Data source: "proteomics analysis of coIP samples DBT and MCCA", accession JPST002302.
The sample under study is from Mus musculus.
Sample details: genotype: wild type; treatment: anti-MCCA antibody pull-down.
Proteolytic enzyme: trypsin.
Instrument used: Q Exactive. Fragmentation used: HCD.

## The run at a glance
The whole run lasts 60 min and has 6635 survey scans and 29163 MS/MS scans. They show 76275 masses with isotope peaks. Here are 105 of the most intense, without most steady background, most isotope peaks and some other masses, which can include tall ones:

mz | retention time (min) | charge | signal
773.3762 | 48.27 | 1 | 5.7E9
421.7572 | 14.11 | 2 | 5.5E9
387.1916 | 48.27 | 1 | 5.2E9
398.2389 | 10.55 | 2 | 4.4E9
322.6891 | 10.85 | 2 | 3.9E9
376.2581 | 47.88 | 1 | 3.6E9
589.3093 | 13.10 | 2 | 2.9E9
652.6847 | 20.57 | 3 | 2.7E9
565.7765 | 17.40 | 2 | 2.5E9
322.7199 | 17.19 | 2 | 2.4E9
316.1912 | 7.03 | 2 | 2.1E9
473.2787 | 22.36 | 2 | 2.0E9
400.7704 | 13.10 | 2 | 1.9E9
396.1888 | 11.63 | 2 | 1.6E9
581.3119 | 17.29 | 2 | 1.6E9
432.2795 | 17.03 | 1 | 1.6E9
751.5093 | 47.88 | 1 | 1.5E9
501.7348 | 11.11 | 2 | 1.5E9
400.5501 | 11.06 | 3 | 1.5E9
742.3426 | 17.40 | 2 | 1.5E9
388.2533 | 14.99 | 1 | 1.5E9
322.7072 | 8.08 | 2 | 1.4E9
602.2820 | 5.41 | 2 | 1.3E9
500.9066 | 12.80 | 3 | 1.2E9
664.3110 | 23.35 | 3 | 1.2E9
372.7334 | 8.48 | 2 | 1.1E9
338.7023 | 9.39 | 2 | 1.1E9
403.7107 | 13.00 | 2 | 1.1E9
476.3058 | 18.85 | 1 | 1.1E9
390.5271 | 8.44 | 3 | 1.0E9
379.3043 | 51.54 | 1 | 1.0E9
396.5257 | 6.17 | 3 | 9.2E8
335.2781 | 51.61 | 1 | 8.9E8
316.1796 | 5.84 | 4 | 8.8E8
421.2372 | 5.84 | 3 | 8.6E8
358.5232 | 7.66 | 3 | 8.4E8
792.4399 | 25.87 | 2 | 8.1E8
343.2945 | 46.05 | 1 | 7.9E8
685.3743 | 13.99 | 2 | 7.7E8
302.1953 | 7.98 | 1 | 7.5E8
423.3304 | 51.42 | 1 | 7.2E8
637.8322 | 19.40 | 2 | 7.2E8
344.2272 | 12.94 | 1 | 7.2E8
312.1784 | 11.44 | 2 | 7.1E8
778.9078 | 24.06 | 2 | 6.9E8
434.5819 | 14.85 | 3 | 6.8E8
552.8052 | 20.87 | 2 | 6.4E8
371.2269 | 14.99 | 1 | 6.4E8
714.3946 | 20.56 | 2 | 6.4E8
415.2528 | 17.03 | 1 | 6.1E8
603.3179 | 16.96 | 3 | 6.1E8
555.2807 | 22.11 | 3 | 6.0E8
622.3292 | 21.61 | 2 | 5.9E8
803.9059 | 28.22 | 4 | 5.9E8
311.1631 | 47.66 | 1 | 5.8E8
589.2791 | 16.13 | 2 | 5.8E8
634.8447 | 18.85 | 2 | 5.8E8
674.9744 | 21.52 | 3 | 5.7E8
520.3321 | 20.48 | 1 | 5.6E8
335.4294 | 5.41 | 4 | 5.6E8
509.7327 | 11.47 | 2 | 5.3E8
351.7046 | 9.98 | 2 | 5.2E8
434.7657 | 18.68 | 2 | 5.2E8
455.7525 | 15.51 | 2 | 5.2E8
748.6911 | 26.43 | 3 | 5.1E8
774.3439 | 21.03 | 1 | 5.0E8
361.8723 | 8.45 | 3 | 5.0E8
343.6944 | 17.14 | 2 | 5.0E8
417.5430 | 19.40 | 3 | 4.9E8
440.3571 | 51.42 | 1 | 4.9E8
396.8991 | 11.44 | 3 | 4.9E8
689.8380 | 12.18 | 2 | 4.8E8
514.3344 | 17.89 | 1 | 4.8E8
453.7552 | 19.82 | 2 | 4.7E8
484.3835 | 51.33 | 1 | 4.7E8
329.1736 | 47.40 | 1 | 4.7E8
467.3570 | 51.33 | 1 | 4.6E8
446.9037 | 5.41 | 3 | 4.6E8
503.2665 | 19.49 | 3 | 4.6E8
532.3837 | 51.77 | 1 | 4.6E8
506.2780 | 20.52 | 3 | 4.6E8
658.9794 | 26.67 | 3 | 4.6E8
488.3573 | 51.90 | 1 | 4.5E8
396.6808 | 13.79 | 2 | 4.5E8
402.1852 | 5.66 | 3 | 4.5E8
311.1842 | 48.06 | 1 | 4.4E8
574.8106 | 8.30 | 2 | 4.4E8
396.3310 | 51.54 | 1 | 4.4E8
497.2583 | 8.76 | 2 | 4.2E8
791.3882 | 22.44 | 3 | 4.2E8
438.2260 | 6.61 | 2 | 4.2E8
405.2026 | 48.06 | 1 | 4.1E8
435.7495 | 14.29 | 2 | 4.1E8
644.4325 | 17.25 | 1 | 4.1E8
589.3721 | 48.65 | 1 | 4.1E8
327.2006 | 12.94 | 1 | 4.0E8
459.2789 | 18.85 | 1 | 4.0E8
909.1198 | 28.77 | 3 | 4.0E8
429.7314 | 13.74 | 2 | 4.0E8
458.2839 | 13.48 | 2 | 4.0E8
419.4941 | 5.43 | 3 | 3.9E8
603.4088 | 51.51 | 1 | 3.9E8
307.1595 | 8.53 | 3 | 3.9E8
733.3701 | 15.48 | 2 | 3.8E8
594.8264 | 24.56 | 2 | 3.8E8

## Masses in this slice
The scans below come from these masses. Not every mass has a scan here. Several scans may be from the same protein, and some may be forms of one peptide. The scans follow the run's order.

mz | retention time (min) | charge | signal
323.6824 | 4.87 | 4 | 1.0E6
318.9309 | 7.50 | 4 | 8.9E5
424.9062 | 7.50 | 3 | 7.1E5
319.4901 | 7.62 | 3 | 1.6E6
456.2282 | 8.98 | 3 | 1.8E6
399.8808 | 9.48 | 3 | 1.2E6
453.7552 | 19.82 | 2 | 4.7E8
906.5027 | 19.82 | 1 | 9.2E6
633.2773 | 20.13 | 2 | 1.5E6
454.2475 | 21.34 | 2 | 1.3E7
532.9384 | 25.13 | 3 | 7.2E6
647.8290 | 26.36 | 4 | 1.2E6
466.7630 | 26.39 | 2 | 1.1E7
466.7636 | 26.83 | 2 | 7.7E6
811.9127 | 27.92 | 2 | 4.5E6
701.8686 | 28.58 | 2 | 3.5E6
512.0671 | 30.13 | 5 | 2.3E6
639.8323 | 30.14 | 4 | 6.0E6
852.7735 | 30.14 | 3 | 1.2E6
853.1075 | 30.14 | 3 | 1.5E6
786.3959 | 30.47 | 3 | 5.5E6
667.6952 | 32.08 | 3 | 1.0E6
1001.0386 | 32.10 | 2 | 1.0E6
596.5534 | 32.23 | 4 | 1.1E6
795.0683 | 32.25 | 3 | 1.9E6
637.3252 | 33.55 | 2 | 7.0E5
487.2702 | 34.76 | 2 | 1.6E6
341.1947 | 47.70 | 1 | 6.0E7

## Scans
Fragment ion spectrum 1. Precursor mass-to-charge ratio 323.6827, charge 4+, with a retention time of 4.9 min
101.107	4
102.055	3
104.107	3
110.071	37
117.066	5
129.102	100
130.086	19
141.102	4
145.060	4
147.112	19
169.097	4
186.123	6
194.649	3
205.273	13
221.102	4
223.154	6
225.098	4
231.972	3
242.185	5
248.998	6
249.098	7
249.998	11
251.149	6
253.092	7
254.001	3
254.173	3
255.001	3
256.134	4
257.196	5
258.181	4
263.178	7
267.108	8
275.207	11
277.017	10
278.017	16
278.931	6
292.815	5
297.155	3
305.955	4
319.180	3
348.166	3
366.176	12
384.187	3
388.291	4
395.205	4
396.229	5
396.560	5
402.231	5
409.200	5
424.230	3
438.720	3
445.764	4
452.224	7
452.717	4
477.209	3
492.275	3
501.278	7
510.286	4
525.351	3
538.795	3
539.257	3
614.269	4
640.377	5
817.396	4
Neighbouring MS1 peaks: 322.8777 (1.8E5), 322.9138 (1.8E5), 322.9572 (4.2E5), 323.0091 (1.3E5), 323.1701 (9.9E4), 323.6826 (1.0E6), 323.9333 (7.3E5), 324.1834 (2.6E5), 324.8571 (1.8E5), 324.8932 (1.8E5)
Peak assignments: 147.112 (y1 +K), 275.207 (y2 +K), 388.291 (y3 +I), 194.649 (y3^2), 525.351 (y4 +H), 263.178 (y4^2), 640.377 (y5 +D), 445.764 (y7^2 +HI), 510.286 (y8^2 +E), 402.231 (y10^3 +GK), 145.060 (b2 +SG), 539.257 (b5 +KEH), 384.187 (b7^2 +ID), 452.717 (b8^2 +H), 129.102 (y1-18), 130.086 (y1-17), 257.196 (y2-18), 258.181 (y2-17), 501.278 (y8-18^2), 117.066 (a2), 319.180 (prec-18^4), 366.176 (internal-HID), 395.205 (internal-KEH), 452.224 (internal-GKEH), 101.107 (imm. K), 102.055 (imm. E), 110.071 (imm. H)
Peptide call: SGKEHIDHIKK, very strong

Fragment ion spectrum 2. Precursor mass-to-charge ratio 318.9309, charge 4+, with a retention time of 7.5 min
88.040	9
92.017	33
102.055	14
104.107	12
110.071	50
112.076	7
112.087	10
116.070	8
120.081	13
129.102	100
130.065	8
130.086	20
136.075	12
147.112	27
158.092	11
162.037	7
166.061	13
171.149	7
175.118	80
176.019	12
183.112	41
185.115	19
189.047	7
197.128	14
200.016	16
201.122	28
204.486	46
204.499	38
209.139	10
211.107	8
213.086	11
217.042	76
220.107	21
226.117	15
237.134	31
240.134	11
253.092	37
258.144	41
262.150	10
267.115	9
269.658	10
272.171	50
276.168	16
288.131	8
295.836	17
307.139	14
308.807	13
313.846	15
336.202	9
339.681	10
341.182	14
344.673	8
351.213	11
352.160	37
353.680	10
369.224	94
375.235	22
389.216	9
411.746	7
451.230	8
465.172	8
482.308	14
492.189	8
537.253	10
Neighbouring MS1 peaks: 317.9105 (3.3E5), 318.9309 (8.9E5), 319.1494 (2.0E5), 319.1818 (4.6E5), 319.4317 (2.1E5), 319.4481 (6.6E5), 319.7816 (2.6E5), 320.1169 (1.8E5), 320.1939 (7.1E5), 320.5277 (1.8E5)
Peak assignments: 175.118 (y1 +R), 272.171 (y2 +P), 369.224 (y3 +P), 185.115 (y3^2), 482.308 (y4 +L), 411.746 (y7^2 +PDK), 336.202 (b3 +VVH), 451.230 (b4 +D), 226.117 (b4^2), 158.092 (y1-17), 351.213 (y3-18), 171.149 (a2), 341.182 (internal-PDK), 352.160 (internal-VHD), 465.172 (internal-HDPD), 88.040 (imm. D), 110.071 (imm. H), 112.087 (imm. R-17)
Peptide call: VVHDPDKLPPR, very strong

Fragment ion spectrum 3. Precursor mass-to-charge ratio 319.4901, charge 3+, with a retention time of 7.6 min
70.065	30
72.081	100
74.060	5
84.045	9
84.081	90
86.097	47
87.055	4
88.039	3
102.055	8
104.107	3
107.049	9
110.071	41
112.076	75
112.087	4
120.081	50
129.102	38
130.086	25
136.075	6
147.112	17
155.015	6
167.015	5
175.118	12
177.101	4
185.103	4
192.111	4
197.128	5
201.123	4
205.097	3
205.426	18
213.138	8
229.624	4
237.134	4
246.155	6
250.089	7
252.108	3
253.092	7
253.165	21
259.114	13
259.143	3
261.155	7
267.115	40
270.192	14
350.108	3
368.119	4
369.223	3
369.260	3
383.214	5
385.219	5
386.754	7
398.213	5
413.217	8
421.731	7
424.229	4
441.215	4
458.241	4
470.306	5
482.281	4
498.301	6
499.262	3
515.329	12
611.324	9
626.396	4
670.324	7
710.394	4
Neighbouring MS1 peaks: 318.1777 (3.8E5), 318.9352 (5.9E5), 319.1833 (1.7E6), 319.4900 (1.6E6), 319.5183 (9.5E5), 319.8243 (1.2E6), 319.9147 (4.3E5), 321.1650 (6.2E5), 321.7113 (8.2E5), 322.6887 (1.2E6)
Peak assignments: 147.112 (y1 +K), 74.060 (y1^2), 261.155 (y2 +N), 398.213 (y3 +H), 499.262 (y4 +T), 670.324 (y6 +GN), 129.102 (y1-18), 130.086 (y1-17), 112.076 (a1), 259.143 (a2), 70.065 (imm. P), 84.081 (imm. K-17), 87.055 (imm. N), 110.071 (imm. H), 120.081 (imm. F)
Peptide call: [Acetyl]-PFGNTHNK, very strong

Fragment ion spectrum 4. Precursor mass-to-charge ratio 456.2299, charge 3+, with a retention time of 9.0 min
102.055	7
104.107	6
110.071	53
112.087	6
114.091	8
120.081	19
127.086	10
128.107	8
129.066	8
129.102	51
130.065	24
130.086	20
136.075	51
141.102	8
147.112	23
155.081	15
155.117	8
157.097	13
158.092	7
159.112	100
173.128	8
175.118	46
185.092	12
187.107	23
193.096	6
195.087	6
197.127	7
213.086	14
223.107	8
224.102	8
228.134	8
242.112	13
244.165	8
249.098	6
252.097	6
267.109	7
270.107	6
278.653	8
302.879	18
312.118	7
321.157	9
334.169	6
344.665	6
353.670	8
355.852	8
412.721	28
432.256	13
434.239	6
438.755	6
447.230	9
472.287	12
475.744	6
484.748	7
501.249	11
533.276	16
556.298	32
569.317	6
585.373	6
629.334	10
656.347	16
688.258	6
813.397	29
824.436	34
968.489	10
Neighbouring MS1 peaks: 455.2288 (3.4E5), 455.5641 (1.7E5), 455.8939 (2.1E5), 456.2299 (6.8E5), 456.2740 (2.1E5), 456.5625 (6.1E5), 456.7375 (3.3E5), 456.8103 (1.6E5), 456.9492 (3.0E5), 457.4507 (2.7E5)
Peak assignments: 175.118 (y1 +R), 432.256 (y4 +SGL), 569.317 (y5 +H), 656.347 (y6 +S), 824.436 (y8 +PA), 412.721 (y8^2), 968.489 (y10 +GS), 484.748 (y10^2), 533.276 (y11^2 +P), 355.852 (y11^3), 187.107 (b2 +SV), 158.092 (y1-17), 447.230 (y9-18^2), 475.744 (y10-18^2), 159.112 (a2), 224.102 (internal-PGS-18), 242.112 (internal-PGS), 270.107 (internal-DPG), 110.071 (imm. H), 112.087 (imm. R-17)
Peptide call: SVDPGSPASHSGLR, very strong

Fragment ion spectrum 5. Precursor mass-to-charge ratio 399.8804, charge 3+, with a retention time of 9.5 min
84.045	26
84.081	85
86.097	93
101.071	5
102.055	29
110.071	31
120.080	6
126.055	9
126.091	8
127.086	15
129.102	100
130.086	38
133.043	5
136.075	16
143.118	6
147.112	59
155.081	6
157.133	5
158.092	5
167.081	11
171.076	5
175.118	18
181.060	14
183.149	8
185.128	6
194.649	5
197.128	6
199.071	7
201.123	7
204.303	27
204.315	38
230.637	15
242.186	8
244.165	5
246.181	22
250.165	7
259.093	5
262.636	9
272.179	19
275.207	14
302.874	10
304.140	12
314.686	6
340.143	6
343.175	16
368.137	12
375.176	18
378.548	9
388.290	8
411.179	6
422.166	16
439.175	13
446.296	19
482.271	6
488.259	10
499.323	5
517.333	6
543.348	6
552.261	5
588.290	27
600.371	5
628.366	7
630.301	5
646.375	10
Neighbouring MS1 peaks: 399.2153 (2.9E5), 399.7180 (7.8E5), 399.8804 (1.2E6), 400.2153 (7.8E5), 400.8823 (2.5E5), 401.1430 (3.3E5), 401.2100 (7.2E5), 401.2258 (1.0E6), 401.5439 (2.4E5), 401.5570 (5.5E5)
Peak assignments: 147.112 (y1 +K), 275.207 (y2 +K), 388.290 (y3 +I), 194.649 (y3^2), 517.333 (y4 +E), 646.375 (y5 +E), 368.137 (b3 +[Acetyl]-MGH), 439.175 (b4 +A), 552.261 (b5 +L), 129.102 (y1-18), 130.086 (y1-17), 499.323 (y4-18), 250.165 (y4-18^2), 628.366 (y5-18), 314.686 (y5-18^2), 340.143 (a3), 411.179 (a4), 84.045 (imm. E-18), 84.081 (imm. K-17), 86.097 (imm. L/I), 102.055 (imm. E), 110.071 (imm. H)
Peptide call: [Acetyl]-MGHALEEIKK, moderate

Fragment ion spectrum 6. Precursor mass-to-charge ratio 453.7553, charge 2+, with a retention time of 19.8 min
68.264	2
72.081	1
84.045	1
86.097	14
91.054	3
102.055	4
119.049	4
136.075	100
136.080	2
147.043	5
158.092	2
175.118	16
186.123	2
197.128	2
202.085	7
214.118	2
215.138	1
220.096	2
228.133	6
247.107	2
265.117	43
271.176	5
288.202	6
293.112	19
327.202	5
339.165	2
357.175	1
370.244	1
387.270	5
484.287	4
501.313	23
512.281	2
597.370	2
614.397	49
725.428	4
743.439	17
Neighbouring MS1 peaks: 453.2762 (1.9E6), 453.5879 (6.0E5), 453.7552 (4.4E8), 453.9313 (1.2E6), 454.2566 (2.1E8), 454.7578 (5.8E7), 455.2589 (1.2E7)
Peak assignments: 175.118 (y1 +R), 288.202 (y2 +L), 387.270 (y3 +V), 501.313 (y4 +N), 614.397 (y5 +I), 743.439 (y6 +E), 293.112 (b2 +YE), 158.092 (y1-17), 271.176 (y2-17), 370.244 (y3-17), 484.287 (y4-17), 597.370 (y5-17), 725.428 (y6-18), 265.117 (a2), 186.123 (internal-NV-28), 214.118 (internal-NV), 228.133 (internal-IN), 327.202 (internal-INV), 339.165 (internal-EIN-18), 357.175 (internal-EIN), 72.081 (imm. V), 84.045 (imm. E-18), 86.097 (imm. L/I), 102.055 (imm. E), 136.075 (imm. Y)
Peptide call: YEINVLR, very strong

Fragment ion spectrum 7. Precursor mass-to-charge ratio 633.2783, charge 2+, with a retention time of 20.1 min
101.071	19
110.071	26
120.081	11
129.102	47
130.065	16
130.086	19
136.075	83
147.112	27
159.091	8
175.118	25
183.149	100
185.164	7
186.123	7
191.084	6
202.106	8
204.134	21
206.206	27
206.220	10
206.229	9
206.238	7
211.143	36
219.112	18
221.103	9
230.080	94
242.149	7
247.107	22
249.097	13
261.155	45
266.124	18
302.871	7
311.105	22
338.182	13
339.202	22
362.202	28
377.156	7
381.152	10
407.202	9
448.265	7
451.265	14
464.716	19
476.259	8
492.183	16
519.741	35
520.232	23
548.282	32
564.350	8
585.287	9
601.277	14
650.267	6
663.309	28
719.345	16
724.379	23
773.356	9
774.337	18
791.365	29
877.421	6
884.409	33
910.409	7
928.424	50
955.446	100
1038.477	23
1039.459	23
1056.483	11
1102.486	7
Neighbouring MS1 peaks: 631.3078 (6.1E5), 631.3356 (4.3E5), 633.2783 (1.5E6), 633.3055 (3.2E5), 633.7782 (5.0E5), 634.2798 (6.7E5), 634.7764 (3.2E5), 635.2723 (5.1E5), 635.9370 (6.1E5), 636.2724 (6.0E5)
Peak assignments: 175.118 (y1 +R), 338.182 (y2 +Y), 451.265 (y3 +L), 564.350 (y4 +L), 724.379 (y5 +C[Carbamidomethyl]), 884.409 (y6 +C[Carbamidomethyl]), 955.446 (y7 +A), 1102.486 (y8 +M[Oxidation]), 311.105 (b2 +YM[Oxidation]), 1038.477 (y8-64), 247.107 (b2-64), 601.277 (prec-64^2), 136.075 (imm. Y)
Peptide call: YM[Oxidation]AC[Carbamidomethyl]C[Carbamidomethyl]LLYR, very strong

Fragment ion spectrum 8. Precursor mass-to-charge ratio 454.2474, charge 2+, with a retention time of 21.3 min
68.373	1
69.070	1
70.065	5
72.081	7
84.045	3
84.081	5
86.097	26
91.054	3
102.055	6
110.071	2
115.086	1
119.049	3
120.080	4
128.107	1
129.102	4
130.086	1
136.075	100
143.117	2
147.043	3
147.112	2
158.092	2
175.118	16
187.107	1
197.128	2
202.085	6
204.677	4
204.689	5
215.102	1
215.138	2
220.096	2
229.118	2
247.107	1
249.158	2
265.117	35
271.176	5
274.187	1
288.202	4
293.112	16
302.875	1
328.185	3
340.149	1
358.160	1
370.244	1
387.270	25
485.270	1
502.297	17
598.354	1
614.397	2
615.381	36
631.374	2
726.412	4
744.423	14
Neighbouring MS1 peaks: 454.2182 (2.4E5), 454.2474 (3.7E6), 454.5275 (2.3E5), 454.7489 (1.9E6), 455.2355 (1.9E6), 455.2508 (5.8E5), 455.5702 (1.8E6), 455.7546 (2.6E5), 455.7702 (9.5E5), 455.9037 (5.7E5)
Against scan 6, the neutral mass is about 0.98 Da heavier. Shared peaks include that scan's b2, y1, y2 and y3. Moved by the same mass: that scan's y4 to 502.297, y5 to 615.381, y6 to 744.423.
Peak assignments: 175.118 (y1 +R), 288.202 (y2 +L), 387.270 (y3 +V), 502.297 (y4 +N[Deamidated]), 615.381 (y5 +I), 744.423 (y6 +E), 293.112 (b2 +YE), 158.092 (y1-17), 271.176 (y2-17), 370.244 (y3-17), 485.270 (y4-17), 598.354 (y5-17), 726.412 (y6-18), 265.117 (a2), 187.107 (internal-N[Deamidated]V-28), 215.102 (internal-N[Deamidated]V), 229.118 (internal-IN[Deamidated]), 328.185 (internal-IN[Deamidated]V), 340.149 (internal-EIN[Deamidated]-18), 358.160 (internal-EIN[Deamidated]), 72.081 (imm. V), 84.045 (imm. E-18), 86.097 (imm. L/I), 102.055 (imm. E), 136.075 (imm. Y)
Peptide call: YEIN[Deamidated]VLR, very strong

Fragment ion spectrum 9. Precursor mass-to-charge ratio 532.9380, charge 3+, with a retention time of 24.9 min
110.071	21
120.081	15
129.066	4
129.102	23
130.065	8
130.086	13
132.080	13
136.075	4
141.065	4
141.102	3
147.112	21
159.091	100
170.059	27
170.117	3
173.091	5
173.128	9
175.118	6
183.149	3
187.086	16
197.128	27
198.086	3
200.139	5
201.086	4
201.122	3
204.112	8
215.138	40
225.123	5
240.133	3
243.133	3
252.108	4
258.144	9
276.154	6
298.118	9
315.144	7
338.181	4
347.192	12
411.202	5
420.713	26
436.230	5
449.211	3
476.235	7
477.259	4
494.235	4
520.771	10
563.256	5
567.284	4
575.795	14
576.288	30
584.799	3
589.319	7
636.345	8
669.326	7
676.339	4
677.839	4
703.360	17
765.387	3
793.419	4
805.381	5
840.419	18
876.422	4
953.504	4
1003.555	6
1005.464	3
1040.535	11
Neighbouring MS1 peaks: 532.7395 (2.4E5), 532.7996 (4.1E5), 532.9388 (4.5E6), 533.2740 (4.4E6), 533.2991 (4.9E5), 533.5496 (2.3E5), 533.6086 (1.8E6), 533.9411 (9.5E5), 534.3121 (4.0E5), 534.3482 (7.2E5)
Peak assignments: 147.112 (y1 +K), 276.154 (y2 +E), 347.192 (y3 +A), 476.235 (y4 +E), 589.319 (y5 +L), 703.360 (y6 +N), 840.419 (y7 +H), 420.713 (y7^2), 953.504 (y8 +I), 477.259 (y8^2), 1040.535 (y9 +S), 520.771 (y9^2), 584.799 (y10^2 +Q), 677.839 (y11^2 +W), 243.133 (b2 +EL), 129.102 (y1-18), 130.086 (y1-17), 258.144 (y2-18), 575.795 (y10-18^2), 576.288 (y10-17^2), 669.326 (y11-17^2), 225.123 (b2-18), 411.202 (b3-18), 215.138 (a2), 173.091 (internal-EA-28), 173.128 (internal-SI-28), 201.086 (internal-EA), 201.122 (internal-SI), 252.108 (internal-HN), 315.144 (internal-WQ), 338.181 (internal-SIH), 494.235 (internal-HNLE), 110.071 (imm. H), 159.091 (imm. W)
Peptide call: ELWQSIHNLEAEK, very strong

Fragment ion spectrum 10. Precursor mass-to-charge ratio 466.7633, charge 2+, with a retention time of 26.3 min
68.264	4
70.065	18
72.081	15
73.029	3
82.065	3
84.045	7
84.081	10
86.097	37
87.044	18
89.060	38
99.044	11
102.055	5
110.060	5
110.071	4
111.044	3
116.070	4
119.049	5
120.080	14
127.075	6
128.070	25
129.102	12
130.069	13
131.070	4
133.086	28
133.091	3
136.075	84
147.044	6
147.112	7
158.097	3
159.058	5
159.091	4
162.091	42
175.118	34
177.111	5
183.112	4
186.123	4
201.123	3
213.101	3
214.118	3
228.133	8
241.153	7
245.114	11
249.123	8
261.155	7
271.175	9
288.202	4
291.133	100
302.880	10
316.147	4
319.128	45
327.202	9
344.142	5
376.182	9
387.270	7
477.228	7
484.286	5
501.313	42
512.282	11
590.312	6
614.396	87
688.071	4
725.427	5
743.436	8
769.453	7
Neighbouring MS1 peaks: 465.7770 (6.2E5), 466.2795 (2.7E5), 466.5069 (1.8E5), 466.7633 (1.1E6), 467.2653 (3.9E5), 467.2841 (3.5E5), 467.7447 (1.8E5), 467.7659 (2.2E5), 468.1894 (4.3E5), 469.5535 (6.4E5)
Against scan 6, the neutral mass is about 26.02 Da heavier. The peaks in common include that scan's y1, y2, y3, y4, y5 and y6. Shifted by that mass: that scan's b2 to 319.128.
Peak assignments: 175.118 (y1 +R), 288.202 (y2 +L), 387.270 (y3 +V), 501.313 (y4 +N), 614.396 (y5 +I), 743.436 (y6 +E), 319.128 (b2 +[Delta:H(2)C(2)]-YE), 271.175 (y2-17), 484.286 (y4-17), 725.427 (y6-18), 162.091 (a1), 291.133 (a2), 186.123 (internal-NV-28), 214.118 (internal-NV), 228.133 (internal-IN), 327.202 (internal-INV), 72.081 (imm. V), 84.045 (imm. E-18), 86.097 (imm. L/I), 102.055 (imm. E), 136.075 (imm. Y)
Peptide call: [Delta:H(2)C(2)]-YEINVLR, strong

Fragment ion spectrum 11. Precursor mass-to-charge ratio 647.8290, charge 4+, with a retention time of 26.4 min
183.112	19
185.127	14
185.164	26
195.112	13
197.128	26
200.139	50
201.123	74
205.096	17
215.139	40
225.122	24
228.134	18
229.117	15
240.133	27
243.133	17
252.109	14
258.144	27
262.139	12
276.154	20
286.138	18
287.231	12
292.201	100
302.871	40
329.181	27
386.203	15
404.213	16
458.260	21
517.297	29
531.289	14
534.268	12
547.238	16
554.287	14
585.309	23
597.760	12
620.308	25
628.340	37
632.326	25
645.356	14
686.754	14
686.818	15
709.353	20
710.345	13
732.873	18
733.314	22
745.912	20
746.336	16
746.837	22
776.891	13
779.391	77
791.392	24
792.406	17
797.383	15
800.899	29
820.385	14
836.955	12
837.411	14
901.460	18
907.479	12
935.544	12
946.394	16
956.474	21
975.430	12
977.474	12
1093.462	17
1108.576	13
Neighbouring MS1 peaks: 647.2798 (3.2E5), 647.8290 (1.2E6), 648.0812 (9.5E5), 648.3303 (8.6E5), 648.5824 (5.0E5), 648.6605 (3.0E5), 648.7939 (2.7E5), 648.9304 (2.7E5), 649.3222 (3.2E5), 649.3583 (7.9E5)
Peak assignments: 276.154 (y2 +EK), 404.213 (y3 +Q), 517.297 (y4 +L), 632.326 (y5 +D), 779.391 (y6 +F), 907.479 (y7 +K), 554.287 (y9^2 +AE), 800.899 (y13^2), 534.268 (y13^3), 200.139 (b2 +AK), 329.181 (b3 +E), 620.308 (b10^2), 776.891 (b13^2 +LEA), 258.144 (y2-18), 386.203 (y3-18), 956.474 (y16-17^2), 183.112 (b2-17)
Peptide call: AKELW[Dioxidation]QSIHNLEAEKFDLQEK, very weak

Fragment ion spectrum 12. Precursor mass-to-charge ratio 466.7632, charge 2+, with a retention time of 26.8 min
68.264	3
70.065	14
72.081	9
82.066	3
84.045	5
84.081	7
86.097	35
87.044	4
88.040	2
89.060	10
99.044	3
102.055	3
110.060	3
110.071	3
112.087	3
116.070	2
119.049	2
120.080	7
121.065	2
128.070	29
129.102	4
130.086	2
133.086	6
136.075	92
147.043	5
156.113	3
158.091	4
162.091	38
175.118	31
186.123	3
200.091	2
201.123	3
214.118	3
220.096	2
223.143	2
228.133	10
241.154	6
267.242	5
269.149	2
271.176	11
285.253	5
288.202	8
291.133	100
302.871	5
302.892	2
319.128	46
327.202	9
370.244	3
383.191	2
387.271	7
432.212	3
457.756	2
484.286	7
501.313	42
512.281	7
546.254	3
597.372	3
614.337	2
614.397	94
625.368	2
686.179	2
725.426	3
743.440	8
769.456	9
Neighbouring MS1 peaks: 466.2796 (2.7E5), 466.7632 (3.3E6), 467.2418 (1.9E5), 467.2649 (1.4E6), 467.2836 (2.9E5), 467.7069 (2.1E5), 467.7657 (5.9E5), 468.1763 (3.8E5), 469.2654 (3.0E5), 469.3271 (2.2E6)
Same precursor as scan 10 and at about the same time. Shared peaks include that scan's b2, y1, y2, y3, y4, y5 and y6.
Peak assignments: 175.118 (y1 +R), 288.202 (y2 +L), 387.271 (y3 +V), 501.313 (y4 +N), 614.397 (y5 +I), 743.440 (y6 +E), 319.128 (b2 +[Delta:H(2)C(2)]-YE), 432.212 (b3 +I), 546.254 (b4 +N), 158.091 (y1-17), 271.176 (y2-17), 370.244 (y3-17), 484.286 (y4-17), 597.372 (y5-17), 725.426 (y6-18), 162.091 (a1), 291.133 (a2), 457.756 (prec-18^2), 186.123 (internal-NV-28), 214.118 (internal-NV), 228.133 (internal-IN), 327.202 (internal-INV), 72.081 (imm. V), 84.045 (imm. E-18), 86.097 (imm. L/I), 102.055 (imm. E), 112.087 (imm. R-17), 136.075 (imm. Y)
Peptide call: [Delta:H(2)C(2)]-YEINVLR, strong

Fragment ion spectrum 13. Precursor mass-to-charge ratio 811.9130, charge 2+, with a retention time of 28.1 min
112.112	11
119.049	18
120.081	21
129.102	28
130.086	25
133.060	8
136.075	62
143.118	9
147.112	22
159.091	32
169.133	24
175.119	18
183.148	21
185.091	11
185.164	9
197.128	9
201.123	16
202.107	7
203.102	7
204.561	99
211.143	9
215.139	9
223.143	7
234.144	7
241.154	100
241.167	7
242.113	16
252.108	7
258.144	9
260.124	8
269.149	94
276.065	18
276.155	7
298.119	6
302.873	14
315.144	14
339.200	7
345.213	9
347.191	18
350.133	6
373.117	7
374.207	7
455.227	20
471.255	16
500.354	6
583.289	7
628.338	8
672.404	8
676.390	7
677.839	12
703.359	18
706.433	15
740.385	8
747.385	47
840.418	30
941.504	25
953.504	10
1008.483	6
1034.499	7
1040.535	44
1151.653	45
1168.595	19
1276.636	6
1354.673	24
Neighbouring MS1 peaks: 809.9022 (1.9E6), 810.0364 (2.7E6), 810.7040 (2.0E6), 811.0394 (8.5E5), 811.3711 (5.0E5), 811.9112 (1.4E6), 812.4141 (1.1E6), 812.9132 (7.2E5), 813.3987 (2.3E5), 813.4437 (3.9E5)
Compared with scan 9, this peptide measures about 26.02 Da heavier. Recurring here: scan 9's y1, y2, y3, y6, y7, y8, y9 and y11^2. Shifted by that mass: scan 9's b2 to 269.149.
Peak assignments: 147.112 (y1 +K), 276.155 (y2 +E), 347.191 (y3 +A), 703.359 (y6 +NLE), 840.418 (y7 +H), 953.504 (y8 +I), 1040.535 (y9 +S), 1168.595 (y10 +Q), 1354.673 (y11 +W), 677.839 (y11^2), 269.149 (b2 +[Delta:H(2)C(2)]-EL), 455.227 (b3 +W), 583.289 (b4 +Q), 1034.499 (b8), 1276.636 (b10 +LE), 129.102 (y1-18), 130.086 (y1-17), 258.144 (y2-18), 241.154 (a2), 201.123 (internal-SI), 252.108 (internal-HN), 315.144 (internal-WQ), 159.091 (imm. W)
Peptide call: [Delta:H(2)C(2)]-ELWQSIHNLEAEK, moderate

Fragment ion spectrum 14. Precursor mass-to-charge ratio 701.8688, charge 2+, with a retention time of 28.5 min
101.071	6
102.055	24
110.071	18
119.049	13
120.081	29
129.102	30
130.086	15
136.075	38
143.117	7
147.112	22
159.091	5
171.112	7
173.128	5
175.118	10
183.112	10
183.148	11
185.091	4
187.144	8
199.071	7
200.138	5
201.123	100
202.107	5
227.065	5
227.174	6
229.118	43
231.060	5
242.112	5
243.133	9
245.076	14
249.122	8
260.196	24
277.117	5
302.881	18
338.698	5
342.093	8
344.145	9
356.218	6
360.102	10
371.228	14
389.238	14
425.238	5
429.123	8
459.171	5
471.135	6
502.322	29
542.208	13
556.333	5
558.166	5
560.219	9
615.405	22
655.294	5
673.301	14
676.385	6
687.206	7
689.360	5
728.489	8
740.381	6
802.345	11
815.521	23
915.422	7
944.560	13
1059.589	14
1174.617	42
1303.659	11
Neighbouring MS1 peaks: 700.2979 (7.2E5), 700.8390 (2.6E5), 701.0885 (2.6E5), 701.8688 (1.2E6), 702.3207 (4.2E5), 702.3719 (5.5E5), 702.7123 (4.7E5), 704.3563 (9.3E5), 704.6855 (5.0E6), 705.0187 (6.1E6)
Peak assignments: 147.112 (y1 +K), 260.196 (y2 +L), 389.238 (y3 +E), 502.322 (y4 +L), 615.405 (y5 +L), 728.489 (y6 +L), 815.521 (y7 +S), 944.560 (y8 +E), 1059.589 (y9 +D), 1174.617 (y10 +D), 1303.659 (y11 +E), 229.118 (b2 +VE), 344.145 (b3 +D), 459.171 (b4 +D), 129.102 (y1-18), 130.086 (y1-17), 371.228 (y3-18), 201.123 (a2), 227.065 (internal-ED-18), 227.174 (internal-LL), 231.060 (internal-DD), 243.133 (internal-LE), 245.076 (internal-ED), 342.093 (internal-EDD-18), 356.218 (internal-LLE), 360.102 (internal-EDD), 102.055 (imm. E)
Peptide call: VEDDESLLLELK, very strong

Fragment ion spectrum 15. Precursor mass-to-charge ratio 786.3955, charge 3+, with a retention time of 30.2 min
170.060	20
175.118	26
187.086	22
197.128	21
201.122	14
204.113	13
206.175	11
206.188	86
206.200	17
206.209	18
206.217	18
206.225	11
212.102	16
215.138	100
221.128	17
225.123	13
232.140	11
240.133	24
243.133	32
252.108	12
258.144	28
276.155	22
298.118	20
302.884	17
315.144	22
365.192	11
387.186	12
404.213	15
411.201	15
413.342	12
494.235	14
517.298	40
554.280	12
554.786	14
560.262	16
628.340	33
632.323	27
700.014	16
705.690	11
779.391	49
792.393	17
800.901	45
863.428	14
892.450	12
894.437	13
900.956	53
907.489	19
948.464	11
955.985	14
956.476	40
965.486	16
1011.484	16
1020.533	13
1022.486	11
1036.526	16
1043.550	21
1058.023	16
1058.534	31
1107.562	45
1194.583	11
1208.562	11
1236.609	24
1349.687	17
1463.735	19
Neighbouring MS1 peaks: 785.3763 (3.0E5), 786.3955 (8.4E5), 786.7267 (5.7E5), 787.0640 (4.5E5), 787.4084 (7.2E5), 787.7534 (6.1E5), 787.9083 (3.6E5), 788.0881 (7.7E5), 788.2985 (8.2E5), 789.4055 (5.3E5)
Against scan 9, this peptide measures about 760.37 Da heavier. Shared peaks include that scan's b2 and y2. Moved by the same mass: scan 9's y1 to 907.489 (y7 here), y3 to 1107.562 (y9 here), y4 to 1236.609 (y10 here), y5 to 1349.687 (y11 here), y6 to 1463.735 (y12 here).
Peak assignments: 276.155 (y2 +EK), 404.213 (y3 +Q), 517.298 (y4 +L), 632.323 (y5 +D), 779.391 (y6 +F), 907.489 (y7 +K), 1036.526 (y8 +E), 1107.562 (y9 +A), 554.280 (y9^2), 1236.609 (y10 +E), 1349.687 (y11 +L), 1463.735 (y12 +N), 800.901 (y13^2 +H), 900.956 (y15^2 +SI), 1058.023 (y17^2 +WQ), 705.690 (y17^3), 243.133 (b2 +EL), 894.437 (b7), 863.428 (b14^2), 258.144 (y2-18), 387.186 (y3-17), 792.393 (y13-17^2), 892.450 (y15-17^2), 955.985 (y16-18^2), 956.476 (y16-17^2), 225.123 (b2-18), 411.201 (b3-18), 215.138 (a2), 201.122 (internal-SI), 252.108 (internal-HN), 315.144 (internal-WQ), 365.192 (internal-IHN), 494.235 (internal-HNLE), 554.786 (y9^2+i)
Peptide call: ELWQSIHNLEAEKFDLQEK, very strong

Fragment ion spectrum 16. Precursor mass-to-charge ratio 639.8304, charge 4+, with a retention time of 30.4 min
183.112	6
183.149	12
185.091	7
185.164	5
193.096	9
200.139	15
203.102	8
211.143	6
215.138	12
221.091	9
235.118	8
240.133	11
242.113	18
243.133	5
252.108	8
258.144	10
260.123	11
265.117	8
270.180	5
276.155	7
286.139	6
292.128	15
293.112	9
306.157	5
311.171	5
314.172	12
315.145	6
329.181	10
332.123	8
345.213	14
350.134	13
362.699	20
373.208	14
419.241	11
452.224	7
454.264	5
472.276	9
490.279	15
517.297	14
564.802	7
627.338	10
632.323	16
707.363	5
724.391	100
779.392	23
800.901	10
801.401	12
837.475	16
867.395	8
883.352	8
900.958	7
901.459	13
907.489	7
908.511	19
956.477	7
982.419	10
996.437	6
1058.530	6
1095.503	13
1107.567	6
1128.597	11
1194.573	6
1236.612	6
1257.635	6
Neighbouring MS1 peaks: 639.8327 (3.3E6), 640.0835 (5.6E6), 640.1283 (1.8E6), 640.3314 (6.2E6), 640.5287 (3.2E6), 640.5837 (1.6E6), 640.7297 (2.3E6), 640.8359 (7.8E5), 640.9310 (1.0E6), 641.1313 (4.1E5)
Against scan 15, the neutral mass is about 199.13 Da heavier. Recurring here: scan 15's y4, y5, y6, y7, y9, y10, y13^2 and y15^2.
Peak assignments: 276.155 (y2 +EK), 517.297 (y4 +LQ), 632.323 (y5 +D), 779.392 (y6 +F), 907.489 (y7 +K), 1107.567 (y9 +AE), 1236.612 (y10 +E), 800.901 (y13^2 +HNL), 900.958 (y15^2 +SI), 200.139 (b2 +AK), 329.181 (b3 +E), 258.144 (y2-18), 956.477 (y16-17^2), 183.112 (b2-17), 311.171 (b3-18), 314.172 (internal-LEA), 452.224 (internal-SIHN), 801.401 (y13^2+i), 901.459 (y15^2+i)
Peptide call: AKELWQSIHNLEAEKFDLQEK, very strong
Further peaks fit a co-eluting peptide: TTGIVLDSGDGVTHNVPIYEGYALPHAIMR/5 at m/z 640.13, with 203.102 (b2), 260.123 (b3), 306.157 (y2), 373.208 (b4), 419.241 (y3), 472.276 (b5), 490.279 (y4), 627.338 (y5), 724.391 (y6), 837.475 (y7), 908.511 (y8), 1128.597 (y10), 1257.635 (y11)

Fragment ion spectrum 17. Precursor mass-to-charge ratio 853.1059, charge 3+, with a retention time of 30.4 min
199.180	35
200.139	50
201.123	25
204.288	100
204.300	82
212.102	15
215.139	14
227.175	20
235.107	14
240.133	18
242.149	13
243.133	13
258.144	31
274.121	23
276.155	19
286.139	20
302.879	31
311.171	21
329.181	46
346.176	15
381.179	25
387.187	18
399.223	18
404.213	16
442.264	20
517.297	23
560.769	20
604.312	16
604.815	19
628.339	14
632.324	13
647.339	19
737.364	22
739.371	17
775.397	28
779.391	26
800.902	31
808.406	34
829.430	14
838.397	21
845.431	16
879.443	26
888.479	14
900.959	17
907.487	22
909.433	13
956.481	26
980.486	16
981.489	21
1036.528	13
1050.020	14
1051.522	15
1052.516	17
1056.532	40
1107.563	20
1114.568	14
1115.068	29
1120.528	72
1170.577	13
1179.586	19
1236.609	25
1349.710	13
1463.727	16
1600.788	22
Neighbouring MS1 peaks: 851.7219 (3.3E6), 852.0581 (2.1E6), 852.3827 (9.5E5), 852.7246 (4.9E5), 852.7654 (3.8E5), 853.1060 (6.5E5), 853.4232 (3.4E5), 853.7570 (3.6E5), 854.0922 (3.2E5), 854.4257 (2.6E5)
Peak assignments: 276.155 (y2 +EK), 404.213 (y3 +Q), 517.297 (y4 +L), 632.324 (y5 +D), 779.391 (y6 +F), 907.487 (y7 +K), 1036.528 (y8 +E), 1107.563 (y9 +A), 1236.609 (y10 +E), 1463.727 (y12 +NL), 1600.788 (y13 +H), 800.902 (y13^2), 900.959 (y15^2 +SI), 1114.568 (y18^2 +LWQ), 200.139 (b2 +AK), 329.181 (b3 +E), 442.264 (b4 +L), 628.339 (b5 +W), 604.312 (b10^2), 258.144 (y2-18), 387.187 (y3-17), 956.481 (y16-17^2), 1170.577 (y19-17^2), 311.171 (b3-18), 739.371 (b6-17), 604.815 (b10^2+i), 1115.068 (y18^2+i)
Peptide call: AKELWQSIHNLEAEKFDLQEK isolated at M+1, strong

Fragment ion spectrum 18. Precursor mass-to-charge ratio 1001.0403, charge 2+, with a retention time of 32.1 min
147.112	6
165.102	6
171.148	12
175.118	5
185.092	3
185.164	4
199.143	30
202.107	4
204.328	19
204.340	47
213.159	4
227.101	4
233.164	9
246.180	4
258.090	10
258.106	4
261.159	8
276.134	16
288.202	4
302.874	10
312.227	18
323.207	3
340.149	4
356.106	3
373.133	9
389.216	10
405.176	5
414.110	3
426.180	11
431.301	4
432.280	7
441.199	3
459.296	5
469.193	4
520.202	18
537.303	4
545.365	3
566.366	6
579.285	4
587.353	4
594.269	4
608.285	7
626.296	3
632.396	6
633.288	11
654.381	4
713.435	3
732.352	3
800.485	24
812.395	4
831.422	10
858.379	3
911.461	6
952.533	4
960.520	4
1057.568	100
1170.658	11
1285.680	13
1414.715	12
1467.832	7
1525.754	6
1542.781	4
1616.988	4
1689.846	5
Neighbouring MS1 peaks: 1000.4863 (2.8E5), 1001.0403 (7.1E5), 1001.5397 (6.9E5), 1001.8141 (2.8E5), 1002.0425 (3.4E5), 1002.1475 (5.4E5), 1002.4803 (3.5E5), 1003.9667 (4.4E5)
Peak assignments: 147.112 (y1 +K), 246.180 (y2 +V), 432.280 (y4 +SV), 545.365 (y5 +L), 632.396 (y6 +S), 800.485 (y8 +PA), 960.520 (y9 +C[Carbamidomethyl]), 1057.568 (y10 +P), 1170.658 (y11 +I), 1285.680 (y12 +D), 1414.715 (y13 +E), 1542.781 (y14 +Q), 1689.846 (y15 +F), 199.143 (b2 +VV), 312.227 (b3 +I), 459.296 (b4 +F), 587.353 (b5 +Q), 831.422 (b7 +ED), 1525.754 (y14-17), 171.148 (a2), 431.301 (a4), 185.164 (internal-VI-28), 213.159 (internal-VI), 233.164 (internal-IF-28), 258.090 (internal-PC[Carbamidomethyl]), 258.106 (internal-QE), 261.159 (internal-IF), 276.134 (internal-FQ), 373.133 (internal-QED), 389.216 (internal-IFQ), 405.176 (internal-FQE), 426.180 (internal-PC[Carbamidomethyl]PA), 520.202 (internal-FQED), 626.296 (internal-PC[Carbamidomethyl]PASL)
Peptide call: VVIFQEDIPC[Carbamidomethyl]PASLSVVK, very strong

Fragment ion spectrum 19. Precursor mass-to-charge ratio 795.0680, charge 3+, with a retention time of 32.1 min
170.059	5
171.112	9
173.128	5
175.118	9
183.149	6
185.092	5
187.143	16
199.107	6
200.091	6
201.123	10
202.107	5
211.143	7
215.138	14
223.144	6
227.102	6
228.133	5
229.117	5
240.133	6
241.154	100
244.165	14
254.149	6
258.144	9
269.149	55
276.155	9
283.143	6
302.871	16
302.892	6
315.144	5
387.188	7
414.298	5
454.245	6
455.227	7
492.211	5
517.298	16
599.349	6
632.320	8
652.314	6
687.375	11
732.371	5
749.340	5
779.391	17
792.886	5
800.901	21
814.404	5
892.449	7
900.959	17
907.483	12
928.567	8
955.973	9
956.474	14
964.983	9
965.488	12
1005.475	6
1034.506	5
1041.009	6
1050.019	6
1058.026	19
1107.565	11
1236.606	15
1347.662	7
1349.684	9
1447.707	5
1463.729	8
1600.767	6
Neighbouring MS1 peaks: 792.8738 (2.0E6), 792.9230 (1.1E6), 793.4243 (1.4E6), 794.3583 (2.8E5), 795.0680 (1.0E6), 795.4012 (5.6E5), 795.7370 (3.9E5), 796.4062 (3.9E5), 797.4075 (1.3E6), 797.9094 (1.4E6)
Relative to scan 15, the neutral mass is about 26.02 Da heavier. Recurring here: scan 15's y7, y9, y10, y11, y12, y13^2, y15^2 and y17^2. Shifted by that mass: that scan's b2 to 269.149.
Peak assignments: 276.155 (y2 +EK), 517.298 (y4 +LQ), 632.320 (y5 +D), 779.391 (y6 +F), 907.483 (y7 +K), 454.245 (y7^2), 1107.565 (y9 +AE), 1236.606 (y10 +E), 1349.684 (y11 +L), 1463.729 (y12 +N), 732.371 (y12^2), 800.901 (y13^2 +H), 900.959 (y15^2 +SI), 964.983 (y16^2 +Q), 1058.026 (y17^2 +W), 269.149 (b2 +[Delta:H(2)C(2)]-EL), 455.227 (b3 +W), 1034.506 (b8), 1347.662 (b11 +LEA), 258.144 (y2-18), 387.188 (y3-17), 892.449 (y15-17^2), 955.973 (y16-18^2), 956.474 (y16-17^2), 652.314 (b5-18), 241.154 (a2), 173.128 (internal-SI-28), 201.123 (internal-SI), 228.133 (internal-NL), 229.117 (internal-DL), 315.144 (internal-WQ), 965.488 (y16^2+i)
Peptide call: [Delta:H(2)C(2)]-ELWQSIHNLEAEKFDLQEK, strong

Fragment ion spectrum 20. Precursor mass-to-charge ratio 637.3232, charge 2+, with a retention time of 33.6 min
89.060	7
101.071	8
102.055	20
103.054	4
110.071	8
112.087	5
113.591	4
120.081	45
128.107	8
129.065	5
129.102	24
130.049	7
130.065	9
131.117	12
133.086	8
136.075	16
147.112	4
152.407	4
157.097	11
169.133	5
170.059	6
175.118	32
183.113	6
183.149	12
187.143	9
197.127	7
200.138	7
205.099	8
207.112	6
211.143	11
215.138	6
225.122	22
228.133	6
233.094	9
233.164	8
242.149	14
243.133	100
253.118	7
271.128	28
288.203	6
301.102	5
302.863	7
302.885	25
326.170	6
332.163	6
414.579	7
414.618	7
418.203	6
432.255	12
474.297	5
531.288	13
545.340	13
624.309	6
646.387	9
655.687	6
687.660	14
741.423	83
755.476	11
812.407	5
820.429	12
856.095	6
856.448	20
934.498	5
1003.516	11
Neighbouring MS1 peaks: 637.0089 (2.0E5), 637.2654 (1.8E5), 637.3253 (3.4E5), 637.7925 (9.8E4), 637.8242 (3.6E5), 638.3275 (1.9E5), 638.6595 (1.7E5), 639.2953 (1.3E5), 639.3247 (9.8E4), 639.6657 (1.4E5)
Peak assignments: 175.118 (y1 +R), 531.288 (y4 +IQD), 741.423 (y6 +PI), 1003.516 (y8 +FD), 271.128 (b2 +[Acetyl]-DL), 856.448 (b7), 253.118 (b2-18), 130.049 (a1), 243.133 (a2), 183.149 (internal-PI-28), 211.143 (internal-PI), 242.149 (internal-IQ), 326.170 (internal-DPI), 101.071 (imm. Q), 112.087 (imm. R-17), 120.081 (imm. F)
Peptide call: [Acetyl]-DLFDPIIQDR, moderate

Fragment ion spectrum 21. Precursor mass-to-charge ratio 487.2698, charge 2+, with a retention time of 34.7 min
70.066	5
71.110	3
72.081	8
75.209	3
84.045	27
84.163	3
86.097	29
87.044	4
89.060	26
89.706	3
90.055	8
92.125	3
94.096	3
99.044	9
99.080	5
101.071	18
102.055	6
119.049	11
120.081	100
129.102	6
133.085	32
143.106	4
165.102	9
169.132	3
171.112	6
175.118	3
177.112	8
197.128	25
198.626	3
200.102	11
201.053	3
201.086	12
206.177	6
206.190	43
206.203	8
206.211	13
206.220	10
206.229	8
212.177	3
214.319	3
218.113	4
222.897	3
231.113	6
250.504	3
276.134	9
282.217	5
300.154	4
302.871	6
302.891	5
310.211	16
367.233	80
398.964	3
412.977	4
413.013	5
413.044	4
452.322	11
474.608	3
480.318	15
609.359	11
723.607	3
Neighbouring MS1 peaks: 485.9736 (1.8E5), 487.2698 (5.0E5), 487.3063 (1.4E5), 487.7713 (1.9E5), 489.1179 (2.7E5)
Peak assignments: 90.055 (y1 +A), 218.113 (y2 +Q), 197.128 (b2 +[Delta:H(2)C(2)]-LG), 310.211 (b3 +L), 367.233 (b4 +G), 480.318 (b5 +L), 609.359 (b6 +E), 200.102 (y2-18), 201.086 (y2-17), 169.132 (a2), 282.217 (a3), 452.322 (a5), 171.112 (internal-GL), 276.134 (internal-FQ), 300.154 (internal-GLE), 84.045 (imm. E-18), 86.097 (imm. L/I), 101.071 (imm. Q), 102.055 (imm. E), 120.081 (imm. F)
Peptide call: [Delta:H(2)C(2)]-LGLGLEFQA, strong

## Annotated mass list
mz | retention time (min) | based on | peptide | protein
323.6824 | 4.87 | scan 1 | SGKEHIDHIKK | Cavin4
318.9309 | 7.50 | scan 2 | VVHDPDKLPPR | Oxa1l
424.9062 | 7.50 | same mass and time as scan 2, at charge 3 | VVHDPDKLPPR | Oxa1l
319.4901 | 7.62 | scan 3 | [Acetyl]-PFGNTHNK | Ckm
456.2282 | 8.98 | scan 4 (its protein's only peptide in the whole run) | SVDPGSPASHSGLR | Nherf2 (rests on one peptide)
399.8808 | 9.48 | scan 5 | [Acetyl]-MGHALEEIKK (uncertain) | Khdrbs3, if the peptide is right
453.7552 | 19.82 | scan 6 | YEINVLR | Tnnt2
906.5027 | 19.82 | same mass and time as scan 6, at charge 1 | YEINVLR | Tnnt2
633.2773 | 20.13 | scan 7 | YM[Oxidation]AC[Carbamidomethyl]C[Carbamidomethyl]LLYR | Tuba4a (or a close relative)
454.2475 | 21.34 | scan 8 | YEIN[Deamidated]VLR | Tnnt2
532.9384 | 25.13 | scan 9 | ELWQSIHNLEAEK | Tnnt2
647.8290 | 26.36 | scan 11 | AKELW[Dioxidation]QSIHNLEAEKFDLQEK (only a guess) | Tnnt2, if the peptide is right
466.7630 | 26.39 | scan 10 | [Delta:H(2)C(2)]-YEINVLR | Tnnt2
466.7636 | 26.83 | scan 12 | [Delta:H(2)C(2)]-YEINVLR | Tnnt2
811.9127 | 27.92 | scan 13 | [Delta:H(2)C(2)]-ELWQSIHNLEAEK (uncertain) | Tnnt2, if the peptide is right
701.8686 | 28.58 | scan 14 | VEDDESLLLELK | Cavin4
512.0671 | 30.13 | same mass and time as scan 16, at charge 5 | AKELWQSIHNLEAEKFDLQEK | Tnnt2
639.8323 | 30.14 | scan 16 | AKELWQSIHNLEAEKFDLQEK | Tnnt2
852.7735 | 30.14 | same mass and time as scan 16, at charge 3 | AKELWQSIHNLEAEKFDLQEK | Tnnt2
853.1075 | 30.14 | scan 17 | AKELWQSIHNLEAEKFDLQEK isolated at M+1 | Tnnt2
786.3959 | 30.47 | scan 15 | ELWQSIHNLEAEKFDLQEK | Tnnt2
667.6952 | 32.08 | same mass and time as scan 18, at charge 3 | VVIFQEDIPC[Carbamidomethyl]PASLSVVK | Cavin4
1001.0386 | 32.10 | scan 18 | VVIFQEDIPC[Carbamidomethyl]PASLSVVK | Cavin4
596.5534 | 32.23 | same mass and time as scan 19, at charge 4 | [Delta:H(2)C(2)]-ELWQSIHNLEAEKFDLQEK | Tnnt2
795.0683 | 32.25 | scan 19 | [Delta:H(2)C(2)]-ELWQSIHNLEAEKFDLQEK | Tnnt2
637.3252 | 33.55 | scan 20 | [Acetyl]-DLFDPIIQDR (uncertain) | Ckm, if the peptide is right
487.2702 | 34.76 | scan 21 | [Delta:H(2)C(2)]-LGLGLEFQA | Vdac1
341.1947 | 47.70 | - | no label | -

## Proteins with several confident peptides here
- Scans 1, 14 and 18: 3 peptides of Caveolae-associated protein 4 (Cavin4, A2AMM0). These scans cover residues 132-149, 189-199 and 348-359 of its 362 residues.
- Scans 6, 8, 9, 10, 12, 15, 16, 17 and 19: 4 peptides of Troponin T, cardiac muscle (Tnnt2, P50752). These scans cover residues 246-266 and 272-278 of its 301 residues. Scans 11 and 13 may belong here too.